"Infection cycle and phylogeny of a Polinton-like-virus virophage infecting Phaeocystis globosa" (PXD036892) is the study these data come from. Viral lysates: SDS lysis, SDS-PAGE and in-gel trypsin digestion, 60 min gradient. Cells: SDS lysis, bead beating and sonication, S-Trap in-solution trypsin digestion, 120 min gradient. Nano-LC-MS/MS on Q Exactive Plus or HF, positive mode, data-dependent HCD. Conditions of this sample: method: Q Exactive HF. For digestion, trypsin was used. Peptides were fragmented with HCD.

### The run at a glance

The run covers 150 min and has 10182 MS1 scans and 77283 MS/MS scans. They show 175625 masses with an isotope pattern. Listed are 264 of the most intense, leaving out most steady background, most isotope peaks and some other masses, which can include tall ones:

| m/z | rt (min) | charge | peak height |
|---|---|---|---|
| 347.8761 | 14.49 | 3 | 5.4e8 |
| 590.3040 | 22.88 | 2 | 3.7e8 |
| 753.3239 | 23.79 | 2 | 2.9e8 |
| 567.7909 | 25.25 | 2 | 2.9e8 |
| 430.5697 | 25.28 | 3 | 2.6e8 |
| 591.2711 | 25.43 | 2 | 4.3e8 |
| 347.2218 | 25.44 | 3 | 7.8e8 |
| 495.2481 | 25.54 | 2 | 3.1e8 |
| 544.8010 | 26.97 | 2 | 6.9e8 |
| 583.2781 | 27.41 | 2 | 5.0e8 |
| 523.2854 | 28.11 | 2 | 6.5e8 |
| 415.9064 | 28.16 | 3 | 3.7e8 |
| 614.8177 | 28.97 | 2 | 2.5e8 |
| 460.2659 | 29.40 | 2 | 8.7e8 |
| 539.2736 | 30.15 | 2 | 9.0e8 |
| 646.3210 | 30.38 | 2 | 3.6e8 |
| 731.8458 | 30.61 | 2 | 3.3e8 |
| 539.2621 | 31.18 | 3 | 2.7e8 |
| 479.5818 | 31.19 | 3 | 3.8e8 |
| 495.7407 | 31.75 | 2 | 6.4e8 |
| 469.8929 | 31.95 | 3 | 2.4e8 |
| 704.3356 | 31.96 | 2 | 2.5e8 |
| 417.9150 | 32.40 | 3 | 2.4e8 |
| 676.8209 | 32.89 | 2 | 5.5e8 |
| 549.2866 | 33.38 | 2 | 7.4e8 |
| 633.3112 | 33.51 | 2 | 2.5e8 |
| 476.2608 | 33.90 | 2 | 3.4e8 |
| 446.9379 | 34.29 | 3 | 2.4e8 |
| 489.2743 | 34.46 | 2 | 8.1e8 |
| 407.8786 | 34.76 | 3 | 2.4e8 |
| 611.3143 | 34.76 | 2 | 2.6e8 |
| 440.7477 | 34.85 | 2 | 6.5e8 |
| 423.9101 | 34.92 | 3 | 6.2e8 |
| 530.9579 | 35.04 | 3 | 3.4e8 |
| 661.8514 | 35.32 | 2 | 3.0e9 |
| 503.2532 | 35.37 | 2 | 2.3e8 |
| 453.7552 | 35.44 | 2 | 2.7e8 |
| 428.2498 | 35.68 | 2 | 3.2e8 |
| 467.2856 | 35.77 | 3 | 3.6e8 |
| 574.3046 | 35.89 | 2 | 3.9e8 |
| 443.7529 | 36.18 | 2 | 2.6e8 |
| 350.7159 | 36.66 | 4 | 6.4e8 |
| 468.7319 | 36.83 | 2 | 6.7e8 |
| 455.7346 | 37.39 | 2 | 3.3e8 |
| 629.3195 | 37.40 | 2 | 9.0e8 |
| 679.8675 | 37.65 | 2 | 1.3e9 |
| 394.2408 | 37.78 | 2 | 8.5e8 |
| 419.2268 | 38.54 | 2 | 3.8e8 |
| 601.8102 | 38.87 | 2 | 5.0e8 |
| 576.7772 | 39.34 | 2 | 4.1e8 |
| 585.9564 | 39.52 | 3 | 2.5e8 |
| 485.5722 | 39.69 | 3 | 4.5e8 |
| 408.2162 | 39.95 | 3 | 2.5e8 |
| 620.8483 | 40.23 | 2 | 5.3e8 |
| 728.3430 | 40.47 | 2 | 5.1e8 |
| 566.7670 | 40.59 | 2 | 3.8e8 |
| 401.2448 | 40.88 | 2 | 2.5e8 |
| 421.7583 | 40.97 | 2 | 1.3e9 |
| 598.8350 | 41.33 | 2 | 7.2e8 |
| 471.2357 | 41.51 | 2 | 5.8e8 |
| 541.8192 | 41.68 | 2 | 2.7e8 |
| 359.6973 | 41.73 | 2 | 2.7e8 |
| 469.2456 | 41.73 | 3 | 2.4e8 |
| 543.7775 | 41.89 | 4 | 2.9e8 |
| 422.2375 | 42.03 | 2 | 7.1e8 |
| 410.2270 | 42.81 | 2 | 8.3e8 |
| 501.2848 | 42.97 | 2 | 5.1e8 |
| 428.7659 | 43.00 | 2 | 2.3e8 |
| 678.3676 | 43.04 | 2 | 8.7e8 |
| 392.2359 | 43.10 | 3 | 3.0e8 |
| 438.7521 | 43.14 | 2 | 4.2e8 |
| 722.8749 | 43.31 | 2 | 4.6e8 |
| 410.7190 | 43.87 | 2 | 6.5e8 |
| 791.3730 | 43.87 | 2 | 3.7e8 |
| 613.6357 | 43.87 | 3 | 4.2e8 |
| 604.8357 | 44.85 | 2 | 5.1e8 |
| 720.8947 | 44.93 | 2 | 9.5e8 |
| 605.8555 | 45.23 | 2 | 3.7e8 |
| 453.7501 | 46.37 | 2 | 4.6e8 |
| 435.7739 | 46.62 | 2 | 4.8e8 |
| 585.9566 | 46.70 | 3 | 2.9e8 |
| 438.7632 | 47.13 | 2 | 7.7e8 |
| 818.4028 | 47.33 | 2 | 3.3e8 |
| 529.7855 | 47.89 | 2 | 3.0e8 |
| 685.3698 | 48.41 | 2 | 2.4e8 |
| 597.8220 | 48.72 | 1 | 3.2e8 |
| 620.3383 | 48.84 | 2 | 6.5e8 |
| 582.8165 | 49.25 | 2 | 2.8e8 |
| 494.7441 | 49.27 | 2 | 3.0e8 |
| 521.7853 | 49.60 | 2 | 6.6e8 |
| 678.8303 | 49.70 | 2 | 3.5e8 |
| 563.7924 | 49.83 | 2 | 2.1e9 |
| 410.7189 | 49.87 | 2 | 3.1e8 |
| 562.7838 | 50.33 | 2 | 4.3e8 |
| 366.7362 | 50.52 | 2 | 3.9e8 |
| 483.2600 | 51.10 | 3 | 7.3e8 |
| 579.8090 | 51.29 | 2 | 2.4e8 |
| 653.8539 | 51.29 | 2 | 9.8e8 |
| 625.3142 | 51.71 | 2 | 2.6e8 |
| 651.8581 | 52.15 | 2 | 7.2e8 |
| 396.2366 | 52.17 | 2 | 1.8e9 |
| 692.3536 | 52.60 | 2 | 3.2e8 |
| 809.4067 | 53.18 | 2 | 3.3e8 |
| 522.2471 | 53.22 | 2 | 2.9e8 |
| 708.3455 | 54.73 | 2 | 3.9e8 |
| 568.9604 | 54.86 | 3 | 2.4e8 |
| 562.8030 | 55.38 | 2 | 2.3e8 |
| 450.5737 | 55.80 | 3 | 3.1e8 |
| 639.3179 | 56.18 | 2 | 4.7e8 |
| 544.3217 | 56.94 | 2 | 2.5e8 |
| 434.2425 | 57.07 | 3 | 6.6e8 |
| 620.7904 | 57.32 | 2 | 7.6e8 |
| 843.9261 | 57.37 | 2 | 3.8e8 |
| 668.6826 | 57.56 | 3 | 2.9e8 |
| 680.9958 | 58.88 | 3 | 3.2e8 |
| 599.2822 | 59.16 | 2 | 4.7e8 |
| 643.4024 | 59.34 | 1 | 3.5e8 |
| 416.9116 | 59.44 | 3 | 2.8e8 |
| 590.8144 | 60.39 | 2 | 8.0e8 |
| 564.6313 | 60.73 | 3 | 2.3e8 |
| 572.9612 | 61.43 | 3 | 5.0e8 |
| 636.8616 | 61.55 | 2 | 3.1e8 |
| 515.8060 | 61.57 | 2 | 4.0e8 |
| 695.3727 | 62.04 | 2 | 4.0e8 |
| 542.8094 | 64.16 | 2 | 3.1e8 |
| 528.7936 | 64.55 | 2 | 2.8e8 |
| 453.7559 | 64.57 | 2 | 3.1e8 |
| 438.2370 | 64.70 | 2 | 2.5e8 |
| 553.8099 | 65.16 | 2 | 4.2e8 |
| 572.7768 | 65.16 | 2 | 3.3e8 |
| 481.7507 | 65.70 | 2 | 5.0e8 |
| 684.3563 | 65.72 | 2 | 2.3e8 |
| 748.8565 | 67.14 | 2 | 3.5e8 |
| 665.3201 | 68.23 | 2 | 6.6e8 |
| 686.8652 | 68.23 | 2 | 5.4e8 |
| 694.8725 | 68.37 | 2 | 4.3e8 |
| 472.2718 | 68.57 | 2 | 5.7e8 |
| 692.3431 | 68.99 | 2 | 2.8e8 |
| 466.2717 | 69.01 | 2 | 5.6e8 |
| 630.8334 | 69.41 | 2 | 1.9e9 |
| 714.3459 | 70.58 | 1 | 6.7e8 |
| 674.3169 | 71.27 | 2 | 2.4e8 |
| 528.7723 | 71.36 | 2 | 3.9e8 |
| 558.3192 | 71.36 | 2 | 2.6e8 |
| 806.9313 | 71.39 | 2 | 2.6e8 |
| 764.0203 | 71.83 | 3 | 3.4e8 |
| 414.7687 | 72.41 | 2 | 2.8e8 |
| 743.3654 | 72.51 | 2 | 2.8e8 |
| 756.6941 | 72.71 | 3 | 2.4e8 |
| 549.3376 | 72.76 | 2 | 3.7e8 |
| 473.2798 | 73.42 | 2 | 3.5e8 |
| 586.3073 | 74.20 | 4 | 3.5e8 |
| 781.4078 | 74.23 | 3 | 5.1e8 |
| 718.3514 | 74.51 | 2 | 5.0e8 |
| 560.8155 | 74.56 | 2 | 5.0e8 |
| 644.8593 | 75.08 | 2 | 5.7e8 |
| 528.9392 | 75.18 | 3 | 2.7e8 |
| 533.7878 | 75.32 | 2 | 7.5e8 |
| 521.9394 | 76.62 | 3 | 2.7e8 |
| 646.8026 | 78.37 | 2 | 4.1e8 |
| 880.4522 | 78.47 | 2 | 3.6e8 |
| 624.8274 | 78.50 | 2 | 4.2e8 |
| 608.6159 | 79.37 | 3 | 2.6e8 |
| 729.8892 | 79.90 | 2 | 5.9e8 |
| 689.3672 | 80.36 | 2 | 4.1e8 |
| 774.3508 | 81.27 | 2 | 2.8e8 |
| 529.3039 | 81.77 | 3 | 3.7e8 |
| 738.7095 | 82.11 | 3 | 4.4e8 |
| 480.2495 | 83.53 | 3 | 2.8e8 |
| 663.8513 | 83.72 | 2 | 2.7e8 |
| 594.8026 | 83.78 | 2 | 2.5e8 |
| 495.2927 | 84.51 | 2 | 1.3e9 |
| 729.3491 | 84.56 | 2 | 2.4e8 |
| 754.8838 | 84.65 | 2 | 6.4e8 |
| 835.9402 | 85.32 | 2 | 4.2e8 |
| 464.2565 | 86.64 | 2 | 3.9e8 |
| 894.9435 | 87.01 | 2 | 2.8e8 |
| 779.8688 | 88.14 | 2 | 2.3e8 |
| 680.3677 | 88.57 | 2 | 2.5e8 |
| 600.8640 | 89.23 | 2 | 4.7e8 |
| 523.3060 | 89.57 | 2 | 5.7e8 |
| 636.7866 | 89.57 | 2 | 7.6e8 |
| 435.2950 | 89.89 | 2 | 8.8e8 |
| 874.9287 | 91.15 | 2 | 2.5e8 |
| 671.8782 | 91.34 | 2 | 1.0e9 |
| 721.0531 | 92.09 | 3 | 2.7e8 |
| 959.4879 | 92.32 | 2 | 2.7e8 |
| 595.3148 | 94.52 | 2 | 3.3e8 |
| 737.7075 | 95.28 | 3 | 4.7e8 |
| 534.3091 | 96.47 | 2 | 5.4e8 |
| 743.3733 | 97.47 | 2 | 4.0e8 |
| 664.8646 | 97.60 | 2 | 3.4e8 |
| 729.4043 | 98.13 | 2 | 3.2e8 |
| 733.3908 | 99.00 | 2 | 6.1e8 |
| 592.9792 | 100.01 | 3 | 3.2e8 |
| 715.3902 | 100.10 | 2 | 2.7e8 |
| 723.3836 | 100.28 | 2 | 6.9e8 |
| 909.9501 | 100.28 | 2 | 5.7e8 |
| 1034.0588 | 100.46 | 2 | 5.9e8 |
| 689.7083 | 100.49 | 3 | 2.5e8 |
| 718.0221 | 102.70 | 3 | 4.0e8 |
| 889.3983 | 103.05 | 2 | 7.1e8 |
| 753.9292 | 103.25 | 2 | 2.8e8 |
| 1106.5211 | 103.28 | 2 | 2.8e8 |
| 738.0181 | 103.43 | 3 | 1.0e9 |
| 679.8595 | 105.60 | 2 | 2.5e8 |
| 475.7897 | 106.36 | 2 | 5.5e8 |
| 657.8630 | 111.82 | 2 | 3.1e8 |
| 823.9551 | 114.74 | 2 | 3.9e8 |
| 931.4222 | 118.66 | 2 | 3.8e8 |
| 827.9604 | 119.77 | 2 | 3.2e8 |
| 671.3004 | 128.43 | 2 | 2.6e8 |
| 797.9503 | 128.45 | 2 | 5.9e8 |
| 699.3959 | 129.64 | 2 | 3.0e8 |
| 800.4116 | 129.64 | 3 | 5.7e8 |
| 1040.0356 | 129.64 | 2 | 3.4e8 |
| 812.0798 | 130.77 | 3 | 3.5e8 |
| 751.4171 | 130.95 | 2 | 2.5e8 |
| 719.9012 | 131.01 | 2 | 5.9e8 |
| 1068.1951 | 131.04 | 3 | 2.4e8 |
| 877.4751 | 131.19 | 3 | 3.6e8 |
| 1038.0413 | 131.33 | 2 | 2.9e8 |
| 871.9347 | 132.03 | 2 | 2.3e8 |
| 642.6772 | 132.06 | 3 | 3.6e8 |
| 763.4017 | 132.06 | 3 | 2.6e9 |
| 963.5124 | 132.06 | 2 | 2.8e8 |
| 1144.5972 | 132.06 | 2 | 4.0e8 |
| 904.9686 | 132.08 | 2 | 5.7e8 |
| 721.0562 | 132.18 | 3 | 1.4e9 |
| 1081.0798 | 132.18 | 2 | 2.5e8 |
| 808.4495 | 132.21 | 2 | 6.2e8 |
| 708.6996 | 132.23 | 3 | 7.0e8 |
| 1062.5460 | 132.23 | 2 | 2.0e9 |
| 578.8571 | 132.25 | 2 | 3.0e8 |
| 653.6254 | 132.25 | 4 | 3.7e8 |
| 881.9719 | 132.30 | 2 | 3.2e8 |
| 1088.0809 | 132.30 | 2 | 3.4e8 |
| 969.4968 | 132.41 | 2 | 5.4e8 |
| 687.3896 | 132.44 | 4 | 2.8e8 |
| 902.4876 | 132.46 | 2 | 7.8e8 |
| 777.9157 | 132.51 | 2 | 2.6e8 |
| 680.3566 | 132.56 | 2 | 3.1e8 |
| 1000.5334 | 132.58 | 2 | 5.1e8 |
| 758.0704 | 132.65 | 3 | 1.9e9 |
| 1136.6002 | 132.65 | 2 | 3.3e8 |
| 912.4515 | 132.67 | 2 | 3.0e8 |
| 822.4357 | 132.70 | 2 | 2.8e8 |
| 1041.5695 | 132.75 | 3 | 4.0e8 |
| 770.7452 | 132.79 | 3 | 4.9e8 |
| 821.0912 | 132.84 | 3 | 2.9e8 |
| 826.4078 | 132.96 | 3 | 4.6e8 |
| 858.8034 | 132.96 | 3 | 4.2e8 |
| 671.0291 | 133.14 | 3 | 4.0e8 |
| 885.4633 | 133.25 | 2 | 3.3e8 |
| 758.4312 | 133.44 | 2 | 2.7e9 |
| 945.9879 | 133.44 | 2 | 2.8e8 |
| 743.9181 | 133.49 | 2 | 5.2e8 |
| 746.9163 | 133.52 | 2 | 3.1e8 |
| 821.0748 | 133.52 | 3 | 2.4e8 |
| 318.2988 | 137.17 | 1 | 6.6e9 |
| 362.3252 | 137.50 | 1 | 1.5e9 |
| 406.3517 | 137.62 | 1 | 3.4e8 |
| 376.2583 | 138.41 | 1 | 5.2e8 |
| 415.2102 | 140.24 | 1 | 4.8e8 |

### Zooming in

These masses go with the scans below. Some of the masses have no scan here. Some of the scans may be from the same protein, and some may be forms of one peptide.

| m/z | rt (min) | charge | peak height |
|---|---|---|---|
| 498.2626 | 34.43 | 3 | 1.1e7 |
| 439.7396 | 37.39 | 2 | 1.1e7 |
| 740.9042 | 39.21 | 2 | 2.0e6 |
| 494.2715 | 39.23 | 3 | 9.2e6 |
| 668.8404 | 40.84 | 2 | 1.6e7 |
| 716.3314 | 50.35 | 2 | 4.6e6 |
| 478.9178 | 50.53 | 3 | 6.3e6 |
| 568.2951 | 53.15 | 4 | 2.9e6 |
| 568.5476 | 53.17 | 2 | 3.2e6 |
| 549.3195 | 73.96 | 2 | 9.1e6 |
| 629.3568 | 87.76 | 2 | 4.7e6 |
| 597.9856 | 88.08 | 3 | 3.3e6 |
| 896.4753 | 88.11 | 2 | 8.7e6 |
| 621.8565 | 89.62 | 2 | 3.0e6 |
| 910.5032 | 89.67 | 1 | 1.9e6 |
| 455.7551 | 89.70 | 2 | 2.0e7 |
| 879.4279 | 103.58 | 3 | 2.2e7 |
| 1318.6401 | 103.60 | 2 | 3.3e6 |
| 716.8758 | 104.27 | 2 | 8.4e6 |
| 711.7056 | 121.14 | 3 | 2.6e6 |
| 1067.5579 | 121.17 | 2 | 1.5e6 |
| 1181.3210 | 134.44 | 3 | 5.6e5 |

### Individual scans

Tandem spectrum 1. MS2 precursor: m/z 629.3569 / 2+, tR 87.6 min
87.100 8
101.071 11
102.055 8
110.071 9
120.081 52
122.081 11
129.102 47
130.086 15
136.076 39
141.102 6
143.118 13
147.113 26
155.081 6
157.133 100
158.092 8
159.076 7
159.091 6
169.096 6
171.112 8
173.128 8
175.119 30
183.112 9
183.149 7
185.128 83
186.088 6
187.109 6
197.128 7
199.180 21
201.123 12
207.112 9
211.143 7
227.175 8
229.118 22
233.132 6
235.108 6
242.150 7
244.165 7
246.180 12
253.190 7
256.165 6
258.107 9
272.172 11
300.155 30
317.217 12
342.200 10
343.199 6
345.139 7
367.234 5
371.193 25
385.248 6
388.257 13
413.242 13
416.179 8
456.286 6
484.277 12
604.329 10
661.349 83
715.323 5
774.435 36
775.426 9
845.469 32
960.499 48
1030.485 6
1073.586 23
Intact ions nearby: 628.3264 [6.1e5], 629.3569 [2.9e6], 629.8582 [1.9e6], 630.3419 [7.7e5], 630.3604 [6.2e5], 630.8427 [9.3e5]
Rank 1: unknown

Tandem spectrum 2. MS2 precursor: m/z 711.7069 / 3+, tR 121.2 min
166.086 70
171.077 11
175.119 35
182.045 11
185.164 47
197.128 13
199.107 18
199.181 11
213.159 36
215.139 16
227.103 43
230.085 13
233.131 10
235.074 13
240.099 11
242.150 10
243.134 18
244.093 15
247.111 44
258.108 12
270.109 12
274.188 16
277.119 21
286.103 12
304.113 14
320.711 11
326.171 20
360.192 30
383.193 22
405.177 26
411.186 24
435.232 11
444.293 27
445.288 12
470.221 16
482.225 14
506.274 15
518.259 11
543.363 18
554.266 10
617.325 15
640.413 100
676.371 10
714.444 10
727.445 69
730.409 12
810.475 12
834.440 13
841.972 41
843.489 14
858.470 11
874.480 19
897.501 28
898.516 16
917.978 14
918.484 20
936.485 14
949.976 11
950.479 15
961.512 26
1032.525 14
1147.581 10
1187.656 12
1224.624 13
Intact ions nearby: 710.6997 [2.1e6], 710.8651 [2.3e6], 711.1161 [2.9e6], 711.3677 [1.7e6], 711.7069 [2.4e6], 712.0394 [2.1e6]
Rank 1: LVFEQLQQDASM[+15.9949]SPVGLVR - 99%
Protein: NAD(P)-binding domain-containing protein (PANT1444_LOCUS11387, A0A7S0ESZ0, Phaeocystis antarctica)
Interpreted peaks: y(6) = 640.413 | y(7) = 727.445 | a(2) = 185.164 | b(2) = 213.159 | y(1) = 175.119 | y(4) = 444.293 | y(9) = 961.512 | internal-FEQ = 405.177 | y(8) = 874.480 | y(5) = 543.363 | y(2) = 274.188 | b(5) = 617.325 | b(6) = 730.409 | y(6)++ = 320.711 | internal-FEQL = 518.259 | b(7) = 858.470 | y(11) = 1147.581

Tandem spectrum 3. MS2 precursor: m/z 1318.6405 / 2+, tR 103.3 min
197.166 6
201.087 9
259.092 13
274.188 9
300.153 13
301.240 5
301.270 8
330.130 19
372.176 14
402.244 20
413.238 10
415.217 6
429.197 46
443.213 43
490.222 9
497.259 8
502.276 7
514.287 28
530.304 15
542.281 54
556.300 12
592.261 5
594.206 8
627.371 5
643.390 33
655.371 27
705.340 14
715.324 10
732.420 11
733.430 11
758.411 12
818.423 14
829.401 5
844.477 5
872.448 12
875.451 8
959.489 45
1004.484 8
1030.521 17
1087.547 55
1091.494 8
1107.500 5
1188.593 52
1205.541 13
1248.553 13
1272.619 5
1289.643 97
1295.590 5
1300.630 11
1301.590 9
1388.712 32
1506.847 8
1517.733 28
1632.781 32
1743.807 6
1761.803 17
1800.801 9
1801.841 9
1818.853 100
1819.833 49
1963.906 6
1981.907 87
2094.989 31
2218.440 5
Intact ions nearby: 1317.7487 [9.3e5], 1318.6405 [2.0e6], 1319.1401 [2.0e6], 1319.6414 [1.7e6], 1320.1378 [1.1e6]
Rank 1: VAEEIIYGEDEVTTGASNDLQQVR - 99%
Protein: Peptidase M41 domain-containing protein (PANT1444_LOCUS16446, A0A7S0F2N5, Phaeocystis antarctica)
Interpreted peaks: y(17) = 1818.853 | y(12) = 1289.643 | y(18) = 1981.907 | y(10) = 1087.547 | b(5) = 542.281 | y(11) = 1188.593 | b(4) = 429.197 | y(8) = 959.489 | internal-AEEI = 443.213 | y(5) = 643.390 | y(13) = 1388.712 | y(15) = 1632.781 | y(19) = 2094.989 | y(14) = 1517.733 | a(5) = 514.287 | b(6) = 655.371 | y(3) = 402.244 | internal-AEE = 330.130 | y(16) = 1761.803 | y(9) = 1030.521 | y(4) = 530.304 | internal-EEI = 372.176 | b(7) = 818.423 | b(3) = 300.153 | internal-EE = 259.092 | b(11) = 1248.553 | y(6) = 758.411 | y(7) = 872.448 | y(2) = 274.188 | y(17)-H2O = 1800.801 | internal-AE = 201.087 | y(17)-NH3 = 1801.841 | b(8) = 875.451 | b(9) = 1004.484 | y(18)-H2O = 1963.906 | y(16)-H2O = 1743.807 | y(12)-NH3 = 1272.619 | a(6) = 627.371

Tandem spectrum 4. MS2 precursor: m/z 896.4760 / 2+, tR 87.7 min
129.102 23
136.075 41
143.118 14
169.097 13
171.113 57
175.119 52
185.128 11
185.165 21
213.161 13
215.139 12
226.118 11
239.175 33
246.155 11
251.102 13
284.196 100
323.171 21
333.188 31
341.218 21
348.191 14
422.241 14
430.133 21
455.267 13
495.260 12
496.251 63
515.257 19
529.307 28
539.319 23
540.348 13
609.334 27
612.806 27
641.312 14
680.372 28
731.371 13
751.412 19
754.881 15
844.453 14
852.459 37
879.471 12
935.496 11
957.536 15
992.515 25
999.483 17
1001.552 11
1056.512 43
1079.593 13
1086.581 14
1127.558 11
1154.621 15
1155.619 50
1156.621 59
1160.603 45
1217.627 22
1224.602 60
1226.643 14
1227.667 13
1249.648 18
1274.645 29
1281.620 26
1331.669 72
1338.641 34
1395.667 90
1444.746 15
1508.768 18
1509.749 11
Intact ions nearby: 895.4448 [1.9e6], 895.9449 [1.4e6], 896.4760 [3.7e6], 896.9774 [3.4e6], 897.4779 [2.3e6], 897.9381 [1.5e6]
Rank 1: VAILGGGPAGM[+15.9949]TAAIYSAR - 99%
Protein: Thioredoxin domain-containing protein (PANT1444_LOCUS17356, A0A7S0NBC5, Phaeocystis antarctica)
Interpreted peaks: b(3) = 284.196 | y(15) = 1395.667 | y(15)-CH4SO = 1331.669 | y(4) = 496.251 | y(12) = 1224.602 | b(2) = 171.113 | y(1) = 175.119 | y(12)-CH4SO = 1160.603 | y(10) = 1056.512 | Y immonium = 136.075 | y(8) = 852.459 | y(14) = 1338.641 | y(3) = 333.188 | y(14)-CH4SO = 1274.645 | y(6) = 680.372 | y(12)++ = 612.806 | y(5) = 609.334 | y(13) = 1281.620 | y(10)-CH4SO = 992.515 | y(13)-CH4SO = 1217.627 | internal-ILGG = 341.218 | y(7) = 751.412 | y(9) = 999.483 | y(16)-CH4SO = 1444.746 | y(16)++ = 754.881 | y(13)++ = 641.312 | a(2) = 143.118 | internal-AIY = 348.191 | internal-PA = 169.097 | internal-YS = 251.102 | y(2) = 246.155 | y(9)-CH4SO = 935.496 | internal-AI = 185.128 | internal-GPA = 226.118 | y(11) = 1127.558

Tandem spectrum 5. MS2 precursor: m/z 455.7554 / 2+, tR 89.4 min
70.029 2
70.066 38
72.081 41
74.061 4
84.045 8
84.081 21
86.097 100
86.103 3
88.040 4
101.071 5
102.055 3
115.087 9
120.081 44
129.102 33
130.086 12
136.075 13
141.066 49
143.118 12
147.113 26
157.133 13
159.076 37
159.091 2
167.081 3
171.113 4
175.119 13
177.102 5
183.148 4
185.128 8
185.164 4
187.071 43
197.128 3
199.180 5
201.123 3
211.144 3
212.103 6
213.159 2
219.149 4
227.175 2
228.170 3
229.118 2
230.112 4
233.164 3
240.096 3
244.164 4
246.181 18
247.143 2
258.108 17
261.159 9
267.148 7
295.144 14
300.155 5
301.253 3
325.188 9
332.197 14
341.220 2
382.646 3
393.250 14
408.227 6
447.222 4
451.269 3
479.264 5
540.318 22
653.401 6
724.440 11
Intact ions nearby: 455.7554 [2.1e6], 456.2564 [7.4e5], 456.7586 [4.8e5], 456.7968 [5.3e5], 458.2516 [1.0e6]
Rank 1: ADALFFVK - 99%
Protein: Cyclic nucleotide-binding domain-containing protein (PANT1444_LOCUS20188, A0A7S0I3S2, Phaeocystis antarctica)
Interpreted peaks: L/I immonium = 86.097 | F immonium = 120.081 | b(2) = 187.071 | V immonium = 72.081 | a(2) = 159.076 | y(1)-H2O = 129.102 | y(1) = 147.113 | y(4) = 540.318 | K-NH3 immonium = 84.081 | y(2) = 246.181 | b(3) = 258.108 | internal-ALF = 332.197 | internal-FF = 295.144 | y(3) = 393.250 | internal-AL-CO = 157.133 | y(1)-NH3 = 130.086 | y(6) = 724.440 | internal-LF = 261.159 | internal-AL = 185.128 | internal-FF-CO = 267.148 | internal-LFF = 408.227 | y(5) = 653.401 | internal-DAL = 300.155 | internal-ALFF = 479.264 | internal-DALF = 447.222 | D immonium = 88.040 | a(3) = 230.112 | internal-FV-CO = 219.149 | y(2)-H2O = 228.170 | internal-LF-CO = 233.164 | b(3)-H2O = 240.096 | internal-FV = 247.143

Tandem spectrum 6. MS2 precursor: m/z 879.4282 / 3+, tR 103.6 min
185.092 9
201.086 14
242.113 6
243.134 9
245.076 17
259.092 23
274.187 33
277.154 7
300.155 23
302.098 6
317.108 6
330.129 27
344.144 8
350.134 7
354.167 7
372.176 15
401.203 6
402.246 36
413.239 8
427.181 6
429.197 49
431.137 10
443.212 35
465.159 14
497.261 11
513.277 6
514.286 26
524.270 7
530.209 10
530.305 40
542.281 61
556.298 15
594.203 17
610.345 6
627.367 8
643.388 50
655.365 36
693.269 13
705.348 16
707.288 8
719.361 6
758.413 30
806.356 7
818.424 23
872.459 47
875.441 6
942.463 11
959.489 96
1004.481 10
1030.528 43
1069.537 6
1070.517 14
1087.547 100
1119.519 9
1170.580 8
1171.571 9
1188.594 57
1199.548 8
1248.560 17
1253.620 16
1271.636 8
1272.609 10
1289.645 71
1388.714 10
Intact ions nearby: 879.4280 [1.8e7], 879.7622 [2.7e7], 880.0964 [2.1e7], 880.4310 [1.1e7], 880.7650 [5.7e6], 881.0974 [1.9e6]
Same neutral mass as scan 3, in a different charge state and at about the same time. Shared peaks include that scan's y(6), y(7), y(8), y(9), y(10), y(11), y(12) and y(13).
Rank 1: VAEEIIYGEDEVTTGASNDLQQVR - 99%
Protein: Peptidase M41 domain-containing protein (PANT1444_LOCUS16446, A0A7S0F2N5, Phaeocystis antarctica)
Interpreted peaks: y(10) = 1087.547 | y(8) = 959.489 | y(12) = 1289.645 | b(5) = 542.281 | y(11) = 1188.594 | y(5) = 643.388 | b(4) = 429.197 | y(7) = 872.459 | y(9) = 1030.528 | y(4) = 530.305 | y(3) = 402.246 | b(6) = 655.365 | internal-AEEI = 443.212 | y(2) = 274.187 | y(6) = 758.413 | internal-AEE = 330.129 | a(5) = 514.286 | b(3) = 300.155 | internal-EE = 259.092 | b(7) = 818.424 | b(11) = 1248.560 | internal-ED = 245.076 | internal-EEI = 372.176 | internal-YGED = 465.159 | internal-AE = 201.086 | y(10)-NH3 = 1070.517 | y(8)-NH3 = 942.463 | internal-GEDE = 431.137 | y(13) = 1388.714 | y(12)-NH3 = 1272.609 | y(11)-NH3 = 1171.571 | b(10) = 1119.519 | internal-EI = 243.134 | internal-DEV = 344.144 | y(11)-H2O = 1170.580 | a(6) = 627.367 | y(12)-H2O = 1271.636 | internal-EEI-H2O = 354.167 | internal-YGE = 350.134 | b(5)-H2O = 524.270 | internal-IY = 277.154 | internal-SND = 317.108 | y(10)-H2O = 1069.537 | internal-GED = 302.098 | b(8) = 875.441 | y(4)-NH3 = 513.277 | a(4) = 401.203

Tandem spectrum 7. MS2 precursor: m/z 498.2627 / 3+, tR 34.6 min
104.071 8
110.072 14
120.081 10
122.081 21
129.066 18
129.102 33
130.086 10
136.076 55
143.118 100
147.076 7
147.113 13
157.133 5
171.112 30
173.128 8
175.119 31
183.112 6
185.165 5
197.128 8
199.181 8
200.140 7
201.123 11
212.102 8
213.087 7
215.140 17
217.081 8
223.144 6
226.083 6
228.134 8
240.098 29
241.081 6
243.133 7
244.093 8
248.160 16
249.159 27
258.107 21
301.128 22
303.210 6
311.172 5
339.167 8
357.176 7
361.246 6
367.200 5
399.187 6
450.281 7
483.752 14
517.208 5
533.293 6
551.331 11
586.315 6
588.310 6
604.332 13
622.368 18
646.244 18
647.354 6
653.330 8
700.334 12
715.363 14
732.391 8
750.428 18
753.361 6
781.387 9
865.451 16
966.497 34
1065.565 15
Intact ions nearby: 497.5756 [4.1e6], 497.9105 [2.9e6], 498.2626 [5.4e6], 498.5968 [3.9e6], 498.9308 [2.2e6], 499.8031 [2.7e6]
Rank 1: AVEQVTDQATFKR - 99%
Protein: Thioredoxin domain-containing protein (PANT1444_LOCUS17356, A0A7S0NBC5, Phaeocystis antarctica)
Interpreted peaks: a(2) = 143.118 | y(8) = 966.497 | y(1) = 175.119 | b(2) = 171.112 | y(5) = 622.368 | y(6) = 750.428 | y(7) = 865.451 | y(9) = 1065.565 | y(8)++ = 483.752 | y(4) = 551.331 | F immonium = 120.081 | y(11)-NH3++ = 653.330 | internal-VEQ-H2O = 339.167 | y(3) = 450.281 | internal-VEQ = 357.176 | y(2) = 303.210 | y(10)-H2O++ = 588.310 | y(6)-NH3++ = 367.200

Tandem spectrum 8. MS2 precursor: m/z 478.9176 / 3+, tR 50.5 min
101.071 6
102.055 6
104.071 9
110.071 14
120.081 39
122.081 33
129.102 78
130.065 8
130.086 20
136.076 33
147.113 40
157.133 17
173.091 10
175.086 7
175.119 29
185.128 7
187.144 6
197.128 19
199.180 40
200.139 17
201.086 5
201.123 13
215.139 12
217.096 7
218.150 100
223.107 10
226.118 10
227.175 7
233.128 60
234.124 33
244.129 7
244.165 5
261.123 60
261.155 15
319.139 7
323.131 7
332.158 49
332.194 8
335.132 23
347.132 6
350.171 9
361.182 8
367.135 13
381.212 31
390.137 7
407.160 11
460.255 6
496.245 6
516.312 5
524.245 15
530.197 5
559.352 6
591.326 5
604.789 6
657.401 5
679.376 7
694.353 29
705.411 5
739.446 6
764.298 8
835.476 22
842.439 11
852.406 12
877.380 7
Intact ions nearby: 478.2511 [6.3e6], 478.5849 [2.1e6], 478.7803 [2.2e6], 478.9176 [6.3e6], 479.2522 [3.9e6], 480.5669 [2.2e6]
Rank 1: LIDNHYYAIANK - 99%
Protein: Nucleoside-diphosphate kinase (PANT1444_LOCUS7140, A0A7S0EGH4, Phaeocystis antarctica)
Interpreted peaks: y(1)-H2O = 129.102 | a(2) = 199.180 | y(1) = 147.113 | Y immonium = 136.076 | y(1)-NH3 = 130.086 | y(2) = 261.155 | H immonium = 110.071 | y(7) = 842.439 | y(3) = 332.194 | b(2) = 227.175 | y(6) = 679.376 | y(2)-NH3 = 244.129 | y(10)++ = 604.789 | y(5) = 516.312

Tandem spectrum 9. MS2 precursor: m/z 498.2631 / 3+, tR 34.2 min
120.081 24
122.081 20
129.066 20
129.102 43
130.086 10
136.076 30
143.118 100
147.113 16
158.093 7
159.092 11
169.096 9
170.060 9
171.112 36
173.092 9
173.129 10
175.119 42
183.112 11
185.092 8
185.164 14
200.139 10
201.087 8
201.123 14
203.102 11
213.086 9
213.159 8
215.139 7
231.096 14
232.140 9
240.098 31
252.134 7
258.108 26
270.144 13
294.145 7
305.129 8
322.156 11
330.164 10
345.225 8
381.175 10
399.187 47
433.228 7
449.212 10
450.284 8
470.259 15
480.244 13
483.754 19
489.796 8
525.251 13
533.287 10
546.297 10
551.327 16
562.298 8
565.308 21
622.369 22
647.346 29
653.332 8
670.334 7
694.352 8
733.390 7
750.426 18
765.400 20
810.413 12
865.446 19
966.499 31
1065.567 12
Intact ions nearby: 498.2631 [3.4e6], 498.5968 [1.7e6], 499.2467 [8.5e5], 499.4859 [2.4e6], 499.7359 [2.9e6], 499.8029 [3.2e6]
Same precursor as scan 7 and at about the same time. Shared peaks include that scan's y(3), y(4), y(5), y(6), y(7), y(8), y(8)++ and y(9).
Rank 1: AVEQVTDQATFKR - 99%
Protein: Thioredoxin domain-containing protein (PANT1444_LOCUS17356, A0A7S0NBC5, Phaeocystis antarctica)
Interpreted peaks: a(2) = 143.118 | y(1) = 175.119 | b(2) = 171.112 | y(8) = 966.499 | F immonium = 120.081 | y(5) = 622.369 | y(8)++ = 483.754 | y(7) = 865.446 | y(6) = 750.426 | y(4) = 551.327 | y(9) = 1065.567 | y(9)++ = 533.287 | y(3) = 450.284 | y(1)-NH3 = 158.093 | y(7)++ = 433.228

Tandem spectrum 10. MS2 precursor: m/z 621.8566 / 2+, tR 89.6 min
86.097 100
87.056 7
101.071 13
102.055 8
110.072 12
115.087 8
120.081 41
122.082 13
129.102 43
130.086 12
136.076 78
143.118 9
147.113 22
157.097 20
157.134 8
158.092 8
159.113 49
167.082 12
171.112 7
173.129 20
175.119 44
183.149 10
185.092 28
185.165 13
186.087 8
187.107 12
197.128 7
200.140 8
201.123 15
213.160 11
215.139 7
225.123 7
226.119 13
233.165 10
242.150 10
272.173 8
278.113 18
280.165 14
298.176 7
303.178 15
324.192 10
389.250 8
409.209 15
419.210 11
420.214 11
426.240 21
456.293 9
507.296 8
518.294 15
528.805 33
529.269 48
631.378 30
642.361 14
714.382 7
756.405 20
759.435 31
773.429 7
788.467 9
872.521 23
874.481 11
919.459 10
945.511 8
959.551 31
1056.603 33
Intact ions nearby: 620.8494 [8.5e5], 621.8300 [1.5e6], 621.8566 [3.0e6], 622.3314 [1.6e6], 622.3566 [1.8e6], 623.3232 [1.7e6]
Rank 1: SVPSLQLELTR - 99%
Protein: Methyltransferase FkbM domain-containing protein (PANT1444_LOCUS5121, A0A7S0EBH4, Phaeocystis antarctica)
Interpreted peaks: L/I immonium = 86.097 | a(2) = 159.113 | y(1) = 175.119 | y(9)++ = 528.805 | y(9) = 1056.603 | y(6) = 759.435 | y(8) = 959.551 | y(5) = 631.378 | y(7) = 872.521 | y(4) = 518.294 | internal-PSL-H2O = 280.165 | Q immonium = 101.071 | b(2) = 187.107 | E immonium = 102.055 | y(1)-NH3 = 158.092 | y(3) = 389.250 | internal-PSL = 298.176

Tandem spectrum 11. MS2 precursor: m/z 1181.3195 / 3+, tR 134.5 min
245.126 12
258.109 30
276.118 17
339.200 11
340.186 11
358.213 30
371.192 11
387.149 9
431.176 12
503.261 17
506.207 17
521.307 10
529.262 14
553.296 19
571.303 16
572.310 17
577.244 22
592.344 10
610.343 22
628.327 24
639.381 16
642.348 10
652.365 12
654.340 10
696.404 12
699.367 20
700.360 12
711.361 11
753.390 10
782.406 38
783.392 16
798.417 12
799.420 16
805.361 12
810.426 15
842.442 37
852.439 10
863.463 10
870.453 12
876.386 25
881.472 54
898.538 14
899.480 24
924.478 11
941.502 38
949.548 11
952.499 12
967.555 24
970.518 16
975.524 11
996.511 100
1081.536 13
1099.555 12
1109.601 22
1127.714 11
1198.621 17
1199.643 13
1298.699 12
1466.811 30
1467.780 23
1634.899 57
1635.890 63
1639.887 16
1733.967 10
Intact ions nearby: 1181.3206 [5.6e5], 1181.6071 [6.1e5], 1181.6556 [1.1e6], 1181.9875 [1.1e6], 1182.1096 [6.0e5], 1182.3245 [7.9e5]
Rank 1: no reliable match

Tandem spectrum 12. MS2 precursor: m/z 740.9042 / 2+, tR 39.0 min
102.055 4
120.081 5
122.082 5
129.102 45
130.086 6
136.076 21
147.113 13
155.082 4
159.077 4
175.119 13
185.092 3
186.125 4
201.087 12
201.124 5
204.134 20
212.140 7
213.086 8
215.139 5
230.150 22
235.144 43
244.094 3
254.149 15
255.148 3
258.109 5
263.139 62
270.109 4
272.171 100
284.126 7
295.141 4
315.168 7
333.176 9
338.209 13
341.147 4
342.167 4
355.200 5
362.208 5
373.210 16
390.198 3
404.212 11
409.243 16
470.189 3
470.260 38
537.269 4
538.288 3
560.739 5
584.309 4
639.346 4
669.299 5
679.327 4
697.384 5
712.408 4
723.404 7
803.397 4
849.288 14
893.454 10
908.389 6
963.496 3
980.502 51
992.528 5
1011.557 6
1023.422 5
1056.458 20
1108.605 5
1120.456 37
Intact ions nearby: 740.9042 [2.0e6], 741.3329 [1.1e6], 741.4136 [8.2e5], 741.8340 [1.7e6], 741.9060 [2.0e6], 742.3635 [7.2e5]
Rank 1: ASLTKPADLNPPEK - 99%
Protein: Nucleoside-diphosphate kinase (PANT1444_LOCUS7140, A0A7S0EGH4, Phaeocystis antarctica)
Interpreted peaks: y(9) = 980.502 | y(1)-H2O = 129.102 | y(4) = 470.260 | b(4) = 373.210 | b(3)-H2O = 254.149 | y(1) = 147.113 | internal-PAD = 284.126 | y(1)-NH3 = 130.086 | b(10) = 1011.557 | b(4)-H2O = 355.200 | y(6) = 697.384 | b(11) = 1108.605 | y(5) = 584.309 | b(2) = 159.077 | E immonium = 102.055 | y(9)-NH3 = 963.496

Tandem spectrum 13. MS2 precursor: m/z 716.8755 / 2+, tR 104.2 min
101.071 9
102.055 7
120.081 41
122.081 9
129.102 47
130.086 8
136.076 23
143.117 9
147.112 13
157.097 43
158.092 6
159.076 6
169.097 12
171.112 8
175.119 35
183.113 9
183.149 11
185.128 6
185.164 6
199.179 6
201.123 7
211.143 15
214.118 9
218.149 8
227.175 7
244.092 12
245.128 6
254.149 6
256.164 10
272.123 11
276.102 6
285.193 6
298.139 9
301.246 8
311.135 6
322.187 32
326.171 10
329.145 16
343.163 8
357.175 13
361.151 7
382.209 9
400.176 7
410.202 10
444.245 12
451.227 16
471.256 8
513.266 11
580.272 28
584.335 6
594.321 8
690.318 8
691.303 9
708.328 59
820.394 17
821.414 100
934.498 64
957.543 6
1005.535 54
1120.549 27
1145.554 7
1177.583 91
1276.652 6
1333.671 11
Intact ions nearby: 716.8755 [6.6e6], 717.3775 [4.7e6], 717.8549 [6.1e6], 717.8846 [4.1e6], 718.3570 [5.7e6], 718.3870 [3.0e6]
Rank 1: VGVGDALLQEEFR - 99%
Protein: NAD(P)-binding domain-containing protein (PANT1444_LOCUS11387, A0A7S0ESZ0, Phaeocystis antarctica)
Interpreted peaks: y(6) = 821.414 | y(10) = 1177.583 | y(7) = 934.498 | y(5) = 708.328 | y(8) = 1005.535 | a(2) = 129.102 | b(2) = 157.097 | F immonium = 120.081 | y(1) = 175.119 | y(2) = 322.187 | y(4) = 580.272 | y(3) = 451.227 | internal-GVGD = 329.145 | internal-GDAL = 357.175 | internal-GDA = 244.092 | y(12) = 1333.671 | internal-VGD = 272.123 | b(5)-H2O = 410.202 | b(3) = 256.164 | y(5)-NH3 = 691.303 | internal-GVG = 214.118 | Q immonium = 101.071 | b(7)-H2O = 594.321 | y(5)-H2O = 690.318 | internal-VGDA = 343.163 | E immonium = 102.055 | internal-LL = 227.175 | internal-AL = 185.128 | y(1)-NH3 = 158.092 | y(11) = 1276.652 | internal-LL-CO = 199.179

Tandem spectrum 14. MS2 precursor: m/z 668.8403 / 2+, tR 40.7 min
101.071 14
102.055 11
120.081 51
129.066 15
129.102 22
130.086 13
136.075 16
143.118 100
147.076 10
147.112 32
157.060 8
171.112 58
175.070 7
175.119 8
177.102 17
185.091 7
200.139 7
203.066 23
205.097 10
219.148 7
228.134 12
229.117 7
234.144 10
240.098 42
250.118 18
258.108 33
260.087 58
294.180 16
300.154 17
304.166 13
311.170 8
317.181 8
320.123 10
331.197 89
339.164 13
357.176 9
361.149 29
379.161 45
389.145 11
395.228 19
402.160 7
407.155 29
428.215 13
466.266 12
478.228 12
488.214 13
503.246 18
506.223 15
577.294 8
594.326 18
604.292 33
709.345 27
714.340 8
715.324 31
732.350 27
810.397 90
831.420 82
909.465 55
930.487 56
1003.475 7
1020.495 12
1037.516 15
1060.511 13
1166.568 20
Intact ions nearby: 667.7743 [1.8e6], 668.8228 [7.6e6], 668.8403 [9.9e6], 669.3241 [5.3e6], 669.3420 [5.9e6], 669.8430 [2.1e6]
Compared with scan 7, the neutral mass is about 156.10 Da lighter. Shared peaks include that scan's b(2). Moved by the same mass: that scan's y(2) to 147.112 (y(1) here), y(3) to 294.180 (y(2) here), y(4) to 395.228 (y(3) here), y(5) to 466.266 (y(4) here), y(6) to 594.326 (y(5) here).
Rank 1: AVEQVTDQATFK - 99%
Protein: Thioredoxin domain-containing protein (PANT1444_LOCUS17356, A0A7S0NBC5, Phaeocystis antarctica)
Interpreted peaks: a(2) = 143.118 | y(7) = 810.397 | b(2) = 171.112 | y(8) = 909.465 | F immonium = 120.081 | y(1) = 147.112 | y(6) = 709.345 | y(1)-H2O = 129.102 | y(10) = 1166.568 | y(3) = 395.228 | y(5) = 594.326 | b(3) = 300.154 | y(2) = 294.180 | y(9) = 1037.516 | Q immonium = 101.071 | b(4) = 428.215 | y(1)-NH3 = 130.086 | internal-VEQ-H2O = 339.164 | y(4) = 466.266 | y(9)-NH3 = 1020.495 | E immonium = 102.055 | internal-VEQ = 357.176 | y(5)-NH3 = 577.294

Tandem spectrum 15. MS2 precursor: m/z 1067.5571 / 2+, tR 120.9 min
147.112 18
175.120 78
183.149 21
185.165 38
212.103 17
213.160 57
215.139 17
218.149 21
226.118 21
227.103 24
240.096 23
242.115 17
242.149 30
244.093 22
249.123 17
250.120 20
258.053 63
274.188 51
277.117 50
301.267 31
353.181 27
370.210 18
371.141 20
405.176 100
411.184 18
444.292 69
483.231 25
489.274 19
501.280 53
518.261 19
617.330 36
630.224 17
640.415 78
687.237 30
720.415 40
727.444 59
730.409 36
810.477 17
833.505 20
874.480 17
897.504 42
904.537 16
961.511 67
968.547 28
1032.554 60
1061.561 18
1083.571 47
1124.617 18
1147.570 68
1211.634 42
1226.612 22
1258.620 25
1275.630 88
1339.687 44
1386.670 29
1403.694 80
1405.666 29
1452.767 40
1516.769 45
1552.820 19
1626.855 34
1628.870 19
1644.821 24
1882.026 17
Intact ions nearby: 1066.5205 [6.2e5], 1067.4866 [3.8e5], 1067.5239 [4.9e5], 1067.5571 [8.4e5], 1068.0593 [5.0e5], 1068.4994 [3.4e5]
Rank 1: LVFEQLQQDASM[+15.9949]SPVGLVR isolated at M+1 - 99%
Protein: NAD(P)-binding domain-containing protein (PANT1444_LOCUS11387, A0A7S0ESZ0, Phaeocystis antarctica)
Interpreted peaks: internal-FEQ = 405.176 | y(12) = 1275.630 | y(13) = 1403.694 | y(6) = 640.415 | y(1) = 175.120 | y(4) = 444.292 | y(11) = 1147.570 | y(9) = 961.511 | y(10) = 1032.554 | y(7) = 727.444 | b(2) = 213.160 | y(2) = 274.188 | internal-FE = 277.117 | y(11)-CH4SO = 1083.571 | y(14) = 1516.769 | y(13)-CH4SO = 1339.687 | y(12)-CH4SO = 1211.634 | a(2) = 185.165 | b(5) = 617.330 | b(6) = 730.409 | y(15)-H2O = 1626.855 | internal-QL = 242.149 | y(13)-NH3 = 1386.670 | y(10)-CH4SO = 968.547 | y(12)-NH3 = 1258.620 | y(15) = 1644.821 | internal-QD = 244.093 | b(4) = 489.274 | internal-FEQL = 518.261 | internal-QLQ = 370.210 | internal-FE-CO = 249.123 | y(8) = 874.480 | y(8)-CH4SO = 810.477

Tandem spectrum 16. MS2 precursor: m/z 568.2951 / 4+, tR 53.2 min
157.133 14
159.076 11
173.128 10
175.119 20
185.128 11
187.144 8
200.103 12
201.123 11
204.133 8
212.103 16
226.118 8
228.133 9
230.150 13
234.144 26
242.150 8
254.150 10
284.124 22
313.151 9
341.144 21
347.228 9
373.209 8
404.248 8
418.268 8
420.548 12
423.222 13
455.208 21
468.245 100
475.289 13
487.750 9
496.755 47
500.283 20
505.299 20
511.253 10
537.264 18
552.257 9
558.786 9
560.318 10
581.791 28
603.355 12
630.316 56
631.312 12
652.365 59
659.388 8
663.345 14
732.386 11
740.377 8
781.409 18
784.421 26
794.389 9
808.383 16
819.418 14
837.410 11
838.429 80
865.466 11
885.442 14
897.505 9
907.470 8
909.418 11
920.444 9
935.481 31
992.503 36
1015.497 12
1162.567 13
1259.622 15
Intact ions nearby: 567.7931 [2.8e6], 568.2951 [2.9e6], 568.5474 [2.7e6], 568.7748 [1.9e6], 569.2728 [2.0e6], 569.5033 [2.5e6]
Relative to scan 12, the neutral mass is about 789.36 Da heavier. Shared peaks include scan 12's b(2) and b(4). Shifted by that mass: that scan's y(4) to 1259.622 (y(11) here).
Rank 1: ASLTKPADLNPPEKGQAEFEK - 99%
Protein: Nucleoside-diphosphate kinase (PANT1444_LOCUS7140, A0A7S0EGH4, Phaeocystis antarctica)
Interpreted peaks: b(7)-NH3 = 652.365 | y(11)++ = 630.316 | y(10)++ = 581.791 | b(8) = 784.421 | internal-PAD = 284.124 | y(7) = 808.383 | y(11) = 1259.622 | y(16)++ = 885.442 | y(10) = 1162.567 | y(3) = 423.222 | y(11)+++ = 420.548 | b(2) = 159.076 | b(3)-H2O = 254.150 | internal-PADLN = 511.253 | b(9) = 897.505 | b(5)-H2O++ = 242.150 | b(4) = 373.209

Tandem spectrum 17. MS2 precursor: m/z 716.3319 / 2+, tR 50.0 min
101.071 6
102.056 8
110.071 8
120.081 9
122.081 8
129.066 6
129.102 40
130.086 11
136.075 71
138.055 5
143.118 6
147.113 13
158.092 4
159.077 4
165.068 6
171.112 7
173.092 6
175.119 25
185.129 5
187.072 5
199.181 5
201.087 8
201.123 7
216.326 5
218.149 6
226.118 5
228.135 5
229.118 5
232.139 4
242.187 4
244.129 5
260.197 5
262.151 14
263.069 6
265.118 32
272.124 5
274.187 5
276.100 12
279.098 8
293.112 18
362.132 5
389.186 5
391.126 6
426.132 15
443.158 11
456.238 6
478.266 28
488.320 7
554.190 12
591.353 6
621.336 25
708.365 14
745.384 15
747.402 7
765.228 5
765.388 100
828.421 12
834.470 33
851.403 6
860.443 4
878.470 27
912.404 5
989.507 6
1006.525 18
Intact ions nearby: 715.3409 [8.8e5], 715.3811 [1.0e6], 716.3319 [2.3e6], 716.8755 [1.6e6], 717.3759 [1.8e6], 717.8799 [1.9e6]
Rank 1: YDM[+15.9949]QIGSPYVSR - 99%
Protein: Uncharacterized protein (PANT1444_LOCUS18983, A0A7S0NDP7, Phaeocystis antarctica)
Interpreted peaks: y(7) = 765.388 | Y immonium = 136.075 | y(8) = 878.470 | y(5) = 621.336 | y(1) = 175.119 | y(9) = 1006.525 | b(3) = 426.132 | y(2) = 262.151 | y(6) = 708.365 | internal-M[+15.9949]Q = 276.100 | b(4) = 554.190 | b(2) = 279.098 | internal-IG = 171.112 | internal-IG-CO = 143.118 | Q immonium = 101.071 | internal-DM[+15.9949]Q = 391.126 | y(9)-NH3 = 989.507 | internal-DM[+15.9949] = 263.069 | b(3)-CH4SO = 362.132 | internal-M[+15.9949]QI = 389.186 | y(1)-NH3 = 158.092

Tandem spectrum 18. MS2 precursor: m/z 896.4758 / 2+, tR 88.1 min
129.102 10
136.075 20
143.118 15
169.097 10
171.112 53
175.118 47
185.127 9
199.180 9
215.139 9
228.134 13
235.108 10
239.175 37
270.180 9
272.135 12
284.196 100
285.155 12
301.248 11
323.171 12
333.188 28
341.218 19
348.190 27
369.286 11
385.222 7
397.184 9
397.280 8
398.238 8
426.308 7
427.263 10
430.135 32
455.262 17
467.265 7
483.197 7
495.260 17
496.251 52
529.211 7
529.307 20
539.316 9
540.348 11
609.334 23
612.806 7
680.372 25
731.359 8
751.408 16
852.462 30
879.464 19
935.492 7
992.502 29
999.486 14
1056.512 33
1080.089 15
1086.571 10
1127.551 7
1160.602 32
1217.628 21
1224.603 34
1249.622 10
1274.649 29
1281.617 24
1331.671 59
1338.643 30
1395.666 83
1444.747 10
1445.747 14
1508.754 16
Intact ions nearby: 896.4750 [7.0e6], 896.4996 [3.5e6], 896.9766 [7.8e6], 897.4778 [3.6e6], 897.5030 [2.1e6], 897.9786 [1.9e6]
Same precursor as scan 4 and at about the same time. The peaks in common include scan 4's y(9), y(10), y(11), y(12), y(12)++, y(13), y(14) and y(15).
Rank 1: VAILGGGPAGM[+15.9949]TAAIYSAR - 99%
Protein: Thioredoxin domain-containing protein (PANT1444_LOCUS17356, A0A7S0NBC5, Phaeocystis antarctica)
Interpreted peaks: b(3) = 284.196 | y(15) = 1395.666 | y(15)-CH4SO = 1331.671 | b(2) = 171.112 | y(4) = 496.251 | y(1) = 175.118 | y(12) = 1224.603 | y(10) = 1056.512 | y(12)-CH4SO = 1160.602 | y(14) = 1338.643 | y(8) = 852.462 | y(14)-CH4SO = 1274.649 | y(3) = 333.188 | internal-AIY = 348.190 | y(6) = 680.372 | y(13) = 1281.617 | y(5) = 609.334 | y(13)-CH4SO = 1217.628 | Y immonium = 136.075 | internal-ILGG = 341.218 | y(16) = 1508.754 | y(7) = 751.408 | a(2) = 143.118 | y(9) = 999.486 | y(16)-CH4SO isotope = 1445.747 | internal-LGG = 228.134 | internal-LGGG = 285.155 | a(4) = 369.286 | internal-PA = 169.097 | y(16)-CH4SO = 1444.747 | internal-AI = 185.127 | b(4) = 397.280 | y(9)-CH4SO = 935.492 | y(12)++ = 612.806 | y(11) = 1127.551

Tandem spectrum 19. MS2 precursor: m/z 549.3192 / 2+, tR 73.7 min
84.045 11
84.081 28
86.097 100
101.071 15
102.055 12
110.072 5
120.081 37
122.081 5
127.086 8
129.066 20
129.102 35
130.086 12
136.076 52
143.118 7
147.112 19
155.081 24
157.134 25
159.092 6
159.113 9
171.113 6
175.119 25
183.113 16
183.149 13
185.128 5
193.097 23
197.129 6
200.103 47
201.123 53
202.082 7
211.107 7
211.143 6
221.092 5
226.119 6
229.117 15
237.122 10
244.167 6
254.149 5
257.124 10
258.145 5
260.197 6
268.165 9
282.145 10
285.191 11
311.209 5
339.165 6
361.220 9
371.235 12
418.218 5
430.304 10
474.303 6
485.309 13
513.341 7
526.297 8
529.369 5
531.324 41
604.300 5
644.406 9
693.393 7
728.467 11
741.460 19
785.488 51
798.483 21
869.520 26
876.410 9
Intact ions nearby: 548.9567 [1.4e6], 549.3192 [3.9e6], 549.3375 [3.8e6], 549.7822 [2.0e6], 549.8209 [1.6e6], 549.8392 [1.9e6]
Rank 1: EVAGPLGLSVR - 99%
Protein: Phosphagen kinase C-terminal domain-containing protein (PANT1444_LOCUS3469, A0A6T7PQ97, Phaeocystis antarctica)
Interpreted peaks: L/I immonium = 86.097 | a(2) = 201.123 | y(5) = 531.324 | y(9) = 869.520 | y(1) = 175.119 | y(8) = 798.483 | y(7) = 741.460 | b(2) = 229.117 | y(7)++ = 371.235 | a(1) = 102.055 | E-H2O immonium = 84.045 | b(3)-H2O = 282.145 | internal-GPL = 268.165 | y(3) = 361.220 | y(6) = 644.406 | b(2)-H2O = 211.107 | y(4) = 474.303 | internal-AGP = 226.119 | b(4)-H2O = 339.165 | internal-GLS = 258.145

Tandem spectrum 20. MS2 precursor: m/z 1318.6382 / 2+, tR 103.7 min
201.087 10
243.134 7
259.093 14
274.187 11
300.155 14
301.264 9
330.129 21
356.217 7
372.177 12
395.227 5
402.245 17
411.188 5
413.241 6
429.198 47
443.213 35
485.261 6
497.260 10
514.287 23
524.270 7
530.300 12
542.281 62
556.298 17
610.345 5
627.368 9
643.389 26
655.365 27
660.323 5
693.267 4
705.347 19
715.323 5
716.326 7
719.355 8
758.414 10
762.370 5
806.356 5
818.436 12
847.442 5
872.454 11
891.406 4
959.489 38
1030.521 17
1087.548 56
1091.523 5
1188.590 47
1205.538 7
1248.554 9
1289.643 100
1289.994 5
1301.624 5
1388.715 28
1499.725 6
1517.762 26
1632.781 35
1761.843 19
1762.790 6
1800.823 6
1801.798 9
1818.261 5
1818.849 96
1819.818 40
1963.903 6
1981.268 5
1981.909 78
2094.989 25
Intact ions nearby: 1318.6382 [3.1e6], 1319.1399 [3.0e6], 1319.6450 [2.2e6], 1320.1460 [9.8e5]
The same neutral mass as scan 6, at another charge and at about the same time. Recurring here: scan 6's y(6), y(7), y(8), y(9), y(10), y(11), y(12) and y(13).
Rank 1: VAEEIIYGEDEVTTGASNDLQQVR - 99%
Protein: Peptidase M41 domain-containing protein (PANT1444_LOCUS16446, A0A7S0F2N5, Phaeocystis antarctica)
Interpreted peaks: y(12) = 1289.643 | y(17) = 1818.849 | y(18) = 1981.909 | b(5) = 542.281 | y(10) = 1087.548 | b(4) = 429.198 | y(11) = 1188.590 | y(8) = 959.489 | y(15) = 1632.781 | internal-AEEI = 443.213 | y(13) = 1388.715 | b(6) = 655.365 | y(14) = 1517.762 | y(5) = 643.389 | y(19) = 2094.989 | a(5) = 514.287 | internal-AEE = 330.129 | y(3) = 402.245 | y(9) = 1030.521 | b(3) = 300.155 | internal-EE = 259.093 | y(4) = 530.300 | internal-EEI = 372.177 | b(7) = 818.436 | y(7) = 872.454 | y(2) = 274.187 | internal-AE = 201.087 | y(6) = 758.414 | b(11) = 1248.554 | a(6) = 627.368 | internal-EI = 243.134 | b(5)-H2O = 524.270 | internal-EII = 356.217 | y(18)-H2O = 1963.903 | internal-EEII = 485.261 | y(17)-H2O = 1800.823 | b(4)-H2O = 411.188

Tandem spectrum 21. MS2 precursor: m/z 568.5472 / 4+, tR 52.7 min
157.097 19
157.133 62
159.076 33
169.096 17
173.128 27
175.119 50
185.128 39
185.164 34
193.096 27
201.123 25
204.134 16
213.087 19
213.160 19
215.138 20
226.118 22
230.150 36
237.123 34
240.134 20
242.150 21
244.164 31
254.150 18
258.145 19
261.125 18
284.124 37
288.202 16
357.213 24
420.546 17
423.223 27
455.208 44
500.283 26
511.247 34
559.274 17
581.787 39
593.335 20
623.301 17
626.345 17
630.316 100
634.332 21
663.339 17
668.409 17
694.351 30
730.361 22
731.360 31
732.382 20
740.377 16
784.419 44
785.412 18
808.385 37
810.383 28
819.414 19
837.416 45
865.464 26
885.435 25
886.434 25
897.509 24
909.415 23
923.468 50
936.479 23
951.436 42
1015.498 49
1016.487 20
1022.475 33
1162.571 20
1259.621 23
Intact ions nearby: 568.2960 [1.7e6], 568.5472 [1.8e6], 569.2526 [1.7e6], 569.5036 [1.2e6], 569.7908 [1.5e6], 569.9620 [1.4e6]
Rank 1: ASLTKPADLNPPEKGQAEFEK isolated at M+1 - 99%
Protein: Nucleoside-diphosphate kinase (PANT1444_LOCUS7140, A0A7S0EGH4, Phaeocystis antarctica)
Interpreted peaks: y(11)++ = 630.316 | b(8) = 784.419 | y(10)++ = 581.787 | y(7) = 808.385 | internal-PAD = 284.124 | internal-PADLN = 511.247 | b(2) = 159.076 | a(3) = 244.164 | y(3) = 423.223 | y(16)++ = 885.435 | b(9) = 897.509 | y(8) = 936.479 | y(11) = 1259.621 | b(5)-H2O++ = 242.150 | y(10) = 1162.571 | y(2)-H2O = 258.145 | b(3)-H2O = 254.150 | y(11)+++ = 420.546 | y(5) = 623.301

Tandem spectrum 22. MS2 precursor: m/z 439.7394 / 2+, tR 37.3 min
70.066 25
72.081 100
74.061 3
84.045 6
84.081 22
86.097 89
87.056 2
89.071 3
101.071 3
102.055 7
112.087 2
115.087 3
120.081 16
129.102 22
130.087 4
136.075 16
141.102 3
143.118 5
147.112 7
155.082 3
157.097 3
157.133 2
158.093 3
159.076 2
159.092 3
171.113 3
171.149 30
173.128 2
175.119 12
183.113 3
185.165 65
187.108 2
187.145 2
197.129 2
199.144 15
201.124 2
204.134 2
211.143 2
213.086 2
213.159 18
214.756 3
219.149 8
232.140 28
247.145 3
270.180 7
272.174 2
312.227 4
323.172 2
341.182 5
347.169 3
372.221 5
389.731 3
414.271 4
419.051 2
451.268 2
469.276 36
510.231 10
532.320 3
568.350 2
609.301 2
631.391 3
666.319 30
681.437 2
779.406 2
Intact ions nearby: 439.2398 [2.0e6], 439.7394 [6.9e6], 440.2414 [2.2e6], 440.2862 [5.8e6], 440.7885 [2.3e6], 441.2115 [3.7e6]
Rank 1: VLGVYDGR - 99%
Protein: Uncharacterized protein (PANT1444_LOCUS8894, A0A7S0EHN6, Phaeocystis antarctica)
Interpreted peaks: V immonium = 72.081 | L/I immonium = 86.097 | a(2) = 185.165 | y(6) = 666.319 | y(2) = 232.140 | internal-GV-CO = 129.102 | b(2) = 213.159 | Y immonium = 136.075 | y(1) = 175.119 | y(4) = 510.231 | b(3) = 270.180 | internal-LG-CO = 143.118 | y(1)-NH3 = 158.093 | internal-LG = 171.113 | y(3) = 347.169 | b(5) = 532.320 | internal-GV = 157.097 | y(5) = 609.301 | y(7) = 779.406 | R-NH3 immonium = 112.087

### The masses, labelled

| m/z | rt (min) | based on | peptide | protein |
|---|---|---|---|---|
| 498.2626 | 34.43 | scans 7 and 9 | AVEQVTDQATFKR | Thioredoxin domain-containing protein (A0A7S0NBC5) |
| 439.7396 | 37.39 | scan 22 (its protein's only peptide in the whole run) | VLGVYDGR | Uncharacterized protein (A0A7S0EHN6) (rests on one peptide) |
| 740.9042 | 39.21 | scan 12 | ASLTKPADLNPPEK | Nucleoside-diphosphate kinase (A0A7S0EGH4) |
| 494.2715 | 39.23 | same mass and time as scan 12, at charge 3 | ASLTKPADLNPPEK | Nucleoside-diphosphate kinase (A0A7S0EGH4) |
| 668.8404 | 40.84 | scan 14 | AVEQVTDQATFK | Thioredoxin domain-containing protein (A0A7S0NBC5) |
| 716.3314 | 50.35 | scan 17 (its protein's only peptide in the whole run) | YDM[+15.9949]QIGSPYVSR | Uncharacterized protein (A0A7S0NDP7) (rests on one peptide) |
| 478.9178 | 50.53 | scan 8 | LIDNHYYAIANK | Nucleoside-diphosphate kinase (A0A7S0EGH4) |
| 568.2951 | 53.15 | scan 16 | ASLTKPADLNPPEKGQAEFEK | Nucleoside-diphosphate kinase (A0A7S0EGH4) |
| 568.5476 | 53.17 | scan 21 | ASLTKPADLNPPEKGQAEFEK isolated at M+1 | Nucleoside-diphosphate kinase (A0A7S0EGH4) |
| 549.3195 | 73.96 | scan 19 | EVAGPLGLSVR | Phosphagen kinase C-terminal domain-containing protein (A0A6T7PQ97) |
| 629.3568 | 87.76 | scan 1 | unlabelled | - |
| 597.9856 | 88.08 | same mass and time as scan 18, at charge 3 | VAILGGGPAGM[+15.9949]TAAIYSAR | Thioredoxin domain-containing protein (A0A7S0NBC5) |
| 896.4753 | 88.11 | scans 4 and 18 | VAILGGGPAGM[+15.9949]TAAIYSAR | Thioredoxin domain-containing protein (A0A7S0NBC5) |
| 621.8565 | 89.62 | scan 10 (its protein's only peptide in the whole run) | SVPSLQLELTR | Methyltransferase FkbM domain-containing protein (A0A7S0EBH4) (rests on one peptide) |
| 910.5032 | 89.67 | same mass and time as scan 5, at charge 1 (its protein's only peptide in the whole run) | ADALFFVK | Cyclic nucleotide-binding domain-containing protein (A0A7S0I3S2) (rests on one peptide) |
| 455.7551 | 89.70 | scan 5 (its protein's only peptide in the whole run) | ADALFFVK | Cyclic nucleotide-binding domain-containing protein (A0A7S0I3S2) (rests on one peptide) |
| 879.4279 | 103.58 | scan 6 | VAEEIIYGEDEVTTGASNDLQQVR | Peptidase M41 domain-containing protein (A0A7S0F2N5) |
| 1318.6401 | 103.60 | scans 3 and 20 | VAEEIIYGEDEVTTGASNDLQQVR | Peptidase M41 domain-containing protein (A0A7S0F2N5) |
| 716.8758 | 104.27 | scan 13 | VGVGDALLQEEFR | NAD(P)-binding domain-containing protein (A0A7S0ESZ0) |
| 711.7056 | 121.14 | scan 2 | LVFEQLQQDASM[+15.9949]SPVGLVR | NAD(P)-binding domain-containing protein (A0A7S0ESZ0) |
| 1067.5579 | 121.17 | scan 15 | LVFEQLQQDASM[+15.9949]SPVGLVR isolated at M+1 | NAD(P)-binding domain-containing protein (A0A7S0ESZ0) |
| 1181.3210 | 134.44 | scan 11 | unlabelled | - |

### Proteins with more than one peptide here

- Scans 2, 13 and 15: 2 peptides of NAD(P)-binding domain-containing protein (PANT1444_LOCUS11387, A0A7S0ESZ0, Phaeocystis antarctica). These scans cover residues 41-59 and 231-243 of its 290 residues.
- Scans 4, 7, 9, 14 and 18: 3 peptides of Thioredoxin domain-containing protein (PANT1444_LOCUS17356, A0A7S0NBC5, Phaeocystis antarctica). These scans cover residues 27-39 and 267-285 of its 295 residues.
- Scans 8, 12, 16 and 21: 3 peptides of Nucleoside-diphosphate kinase (PANT1444_LOCUS7140, A0A7S0EGH4, Phaeocystis antarctica). These scans cover residues 271-303 of its 385 residues.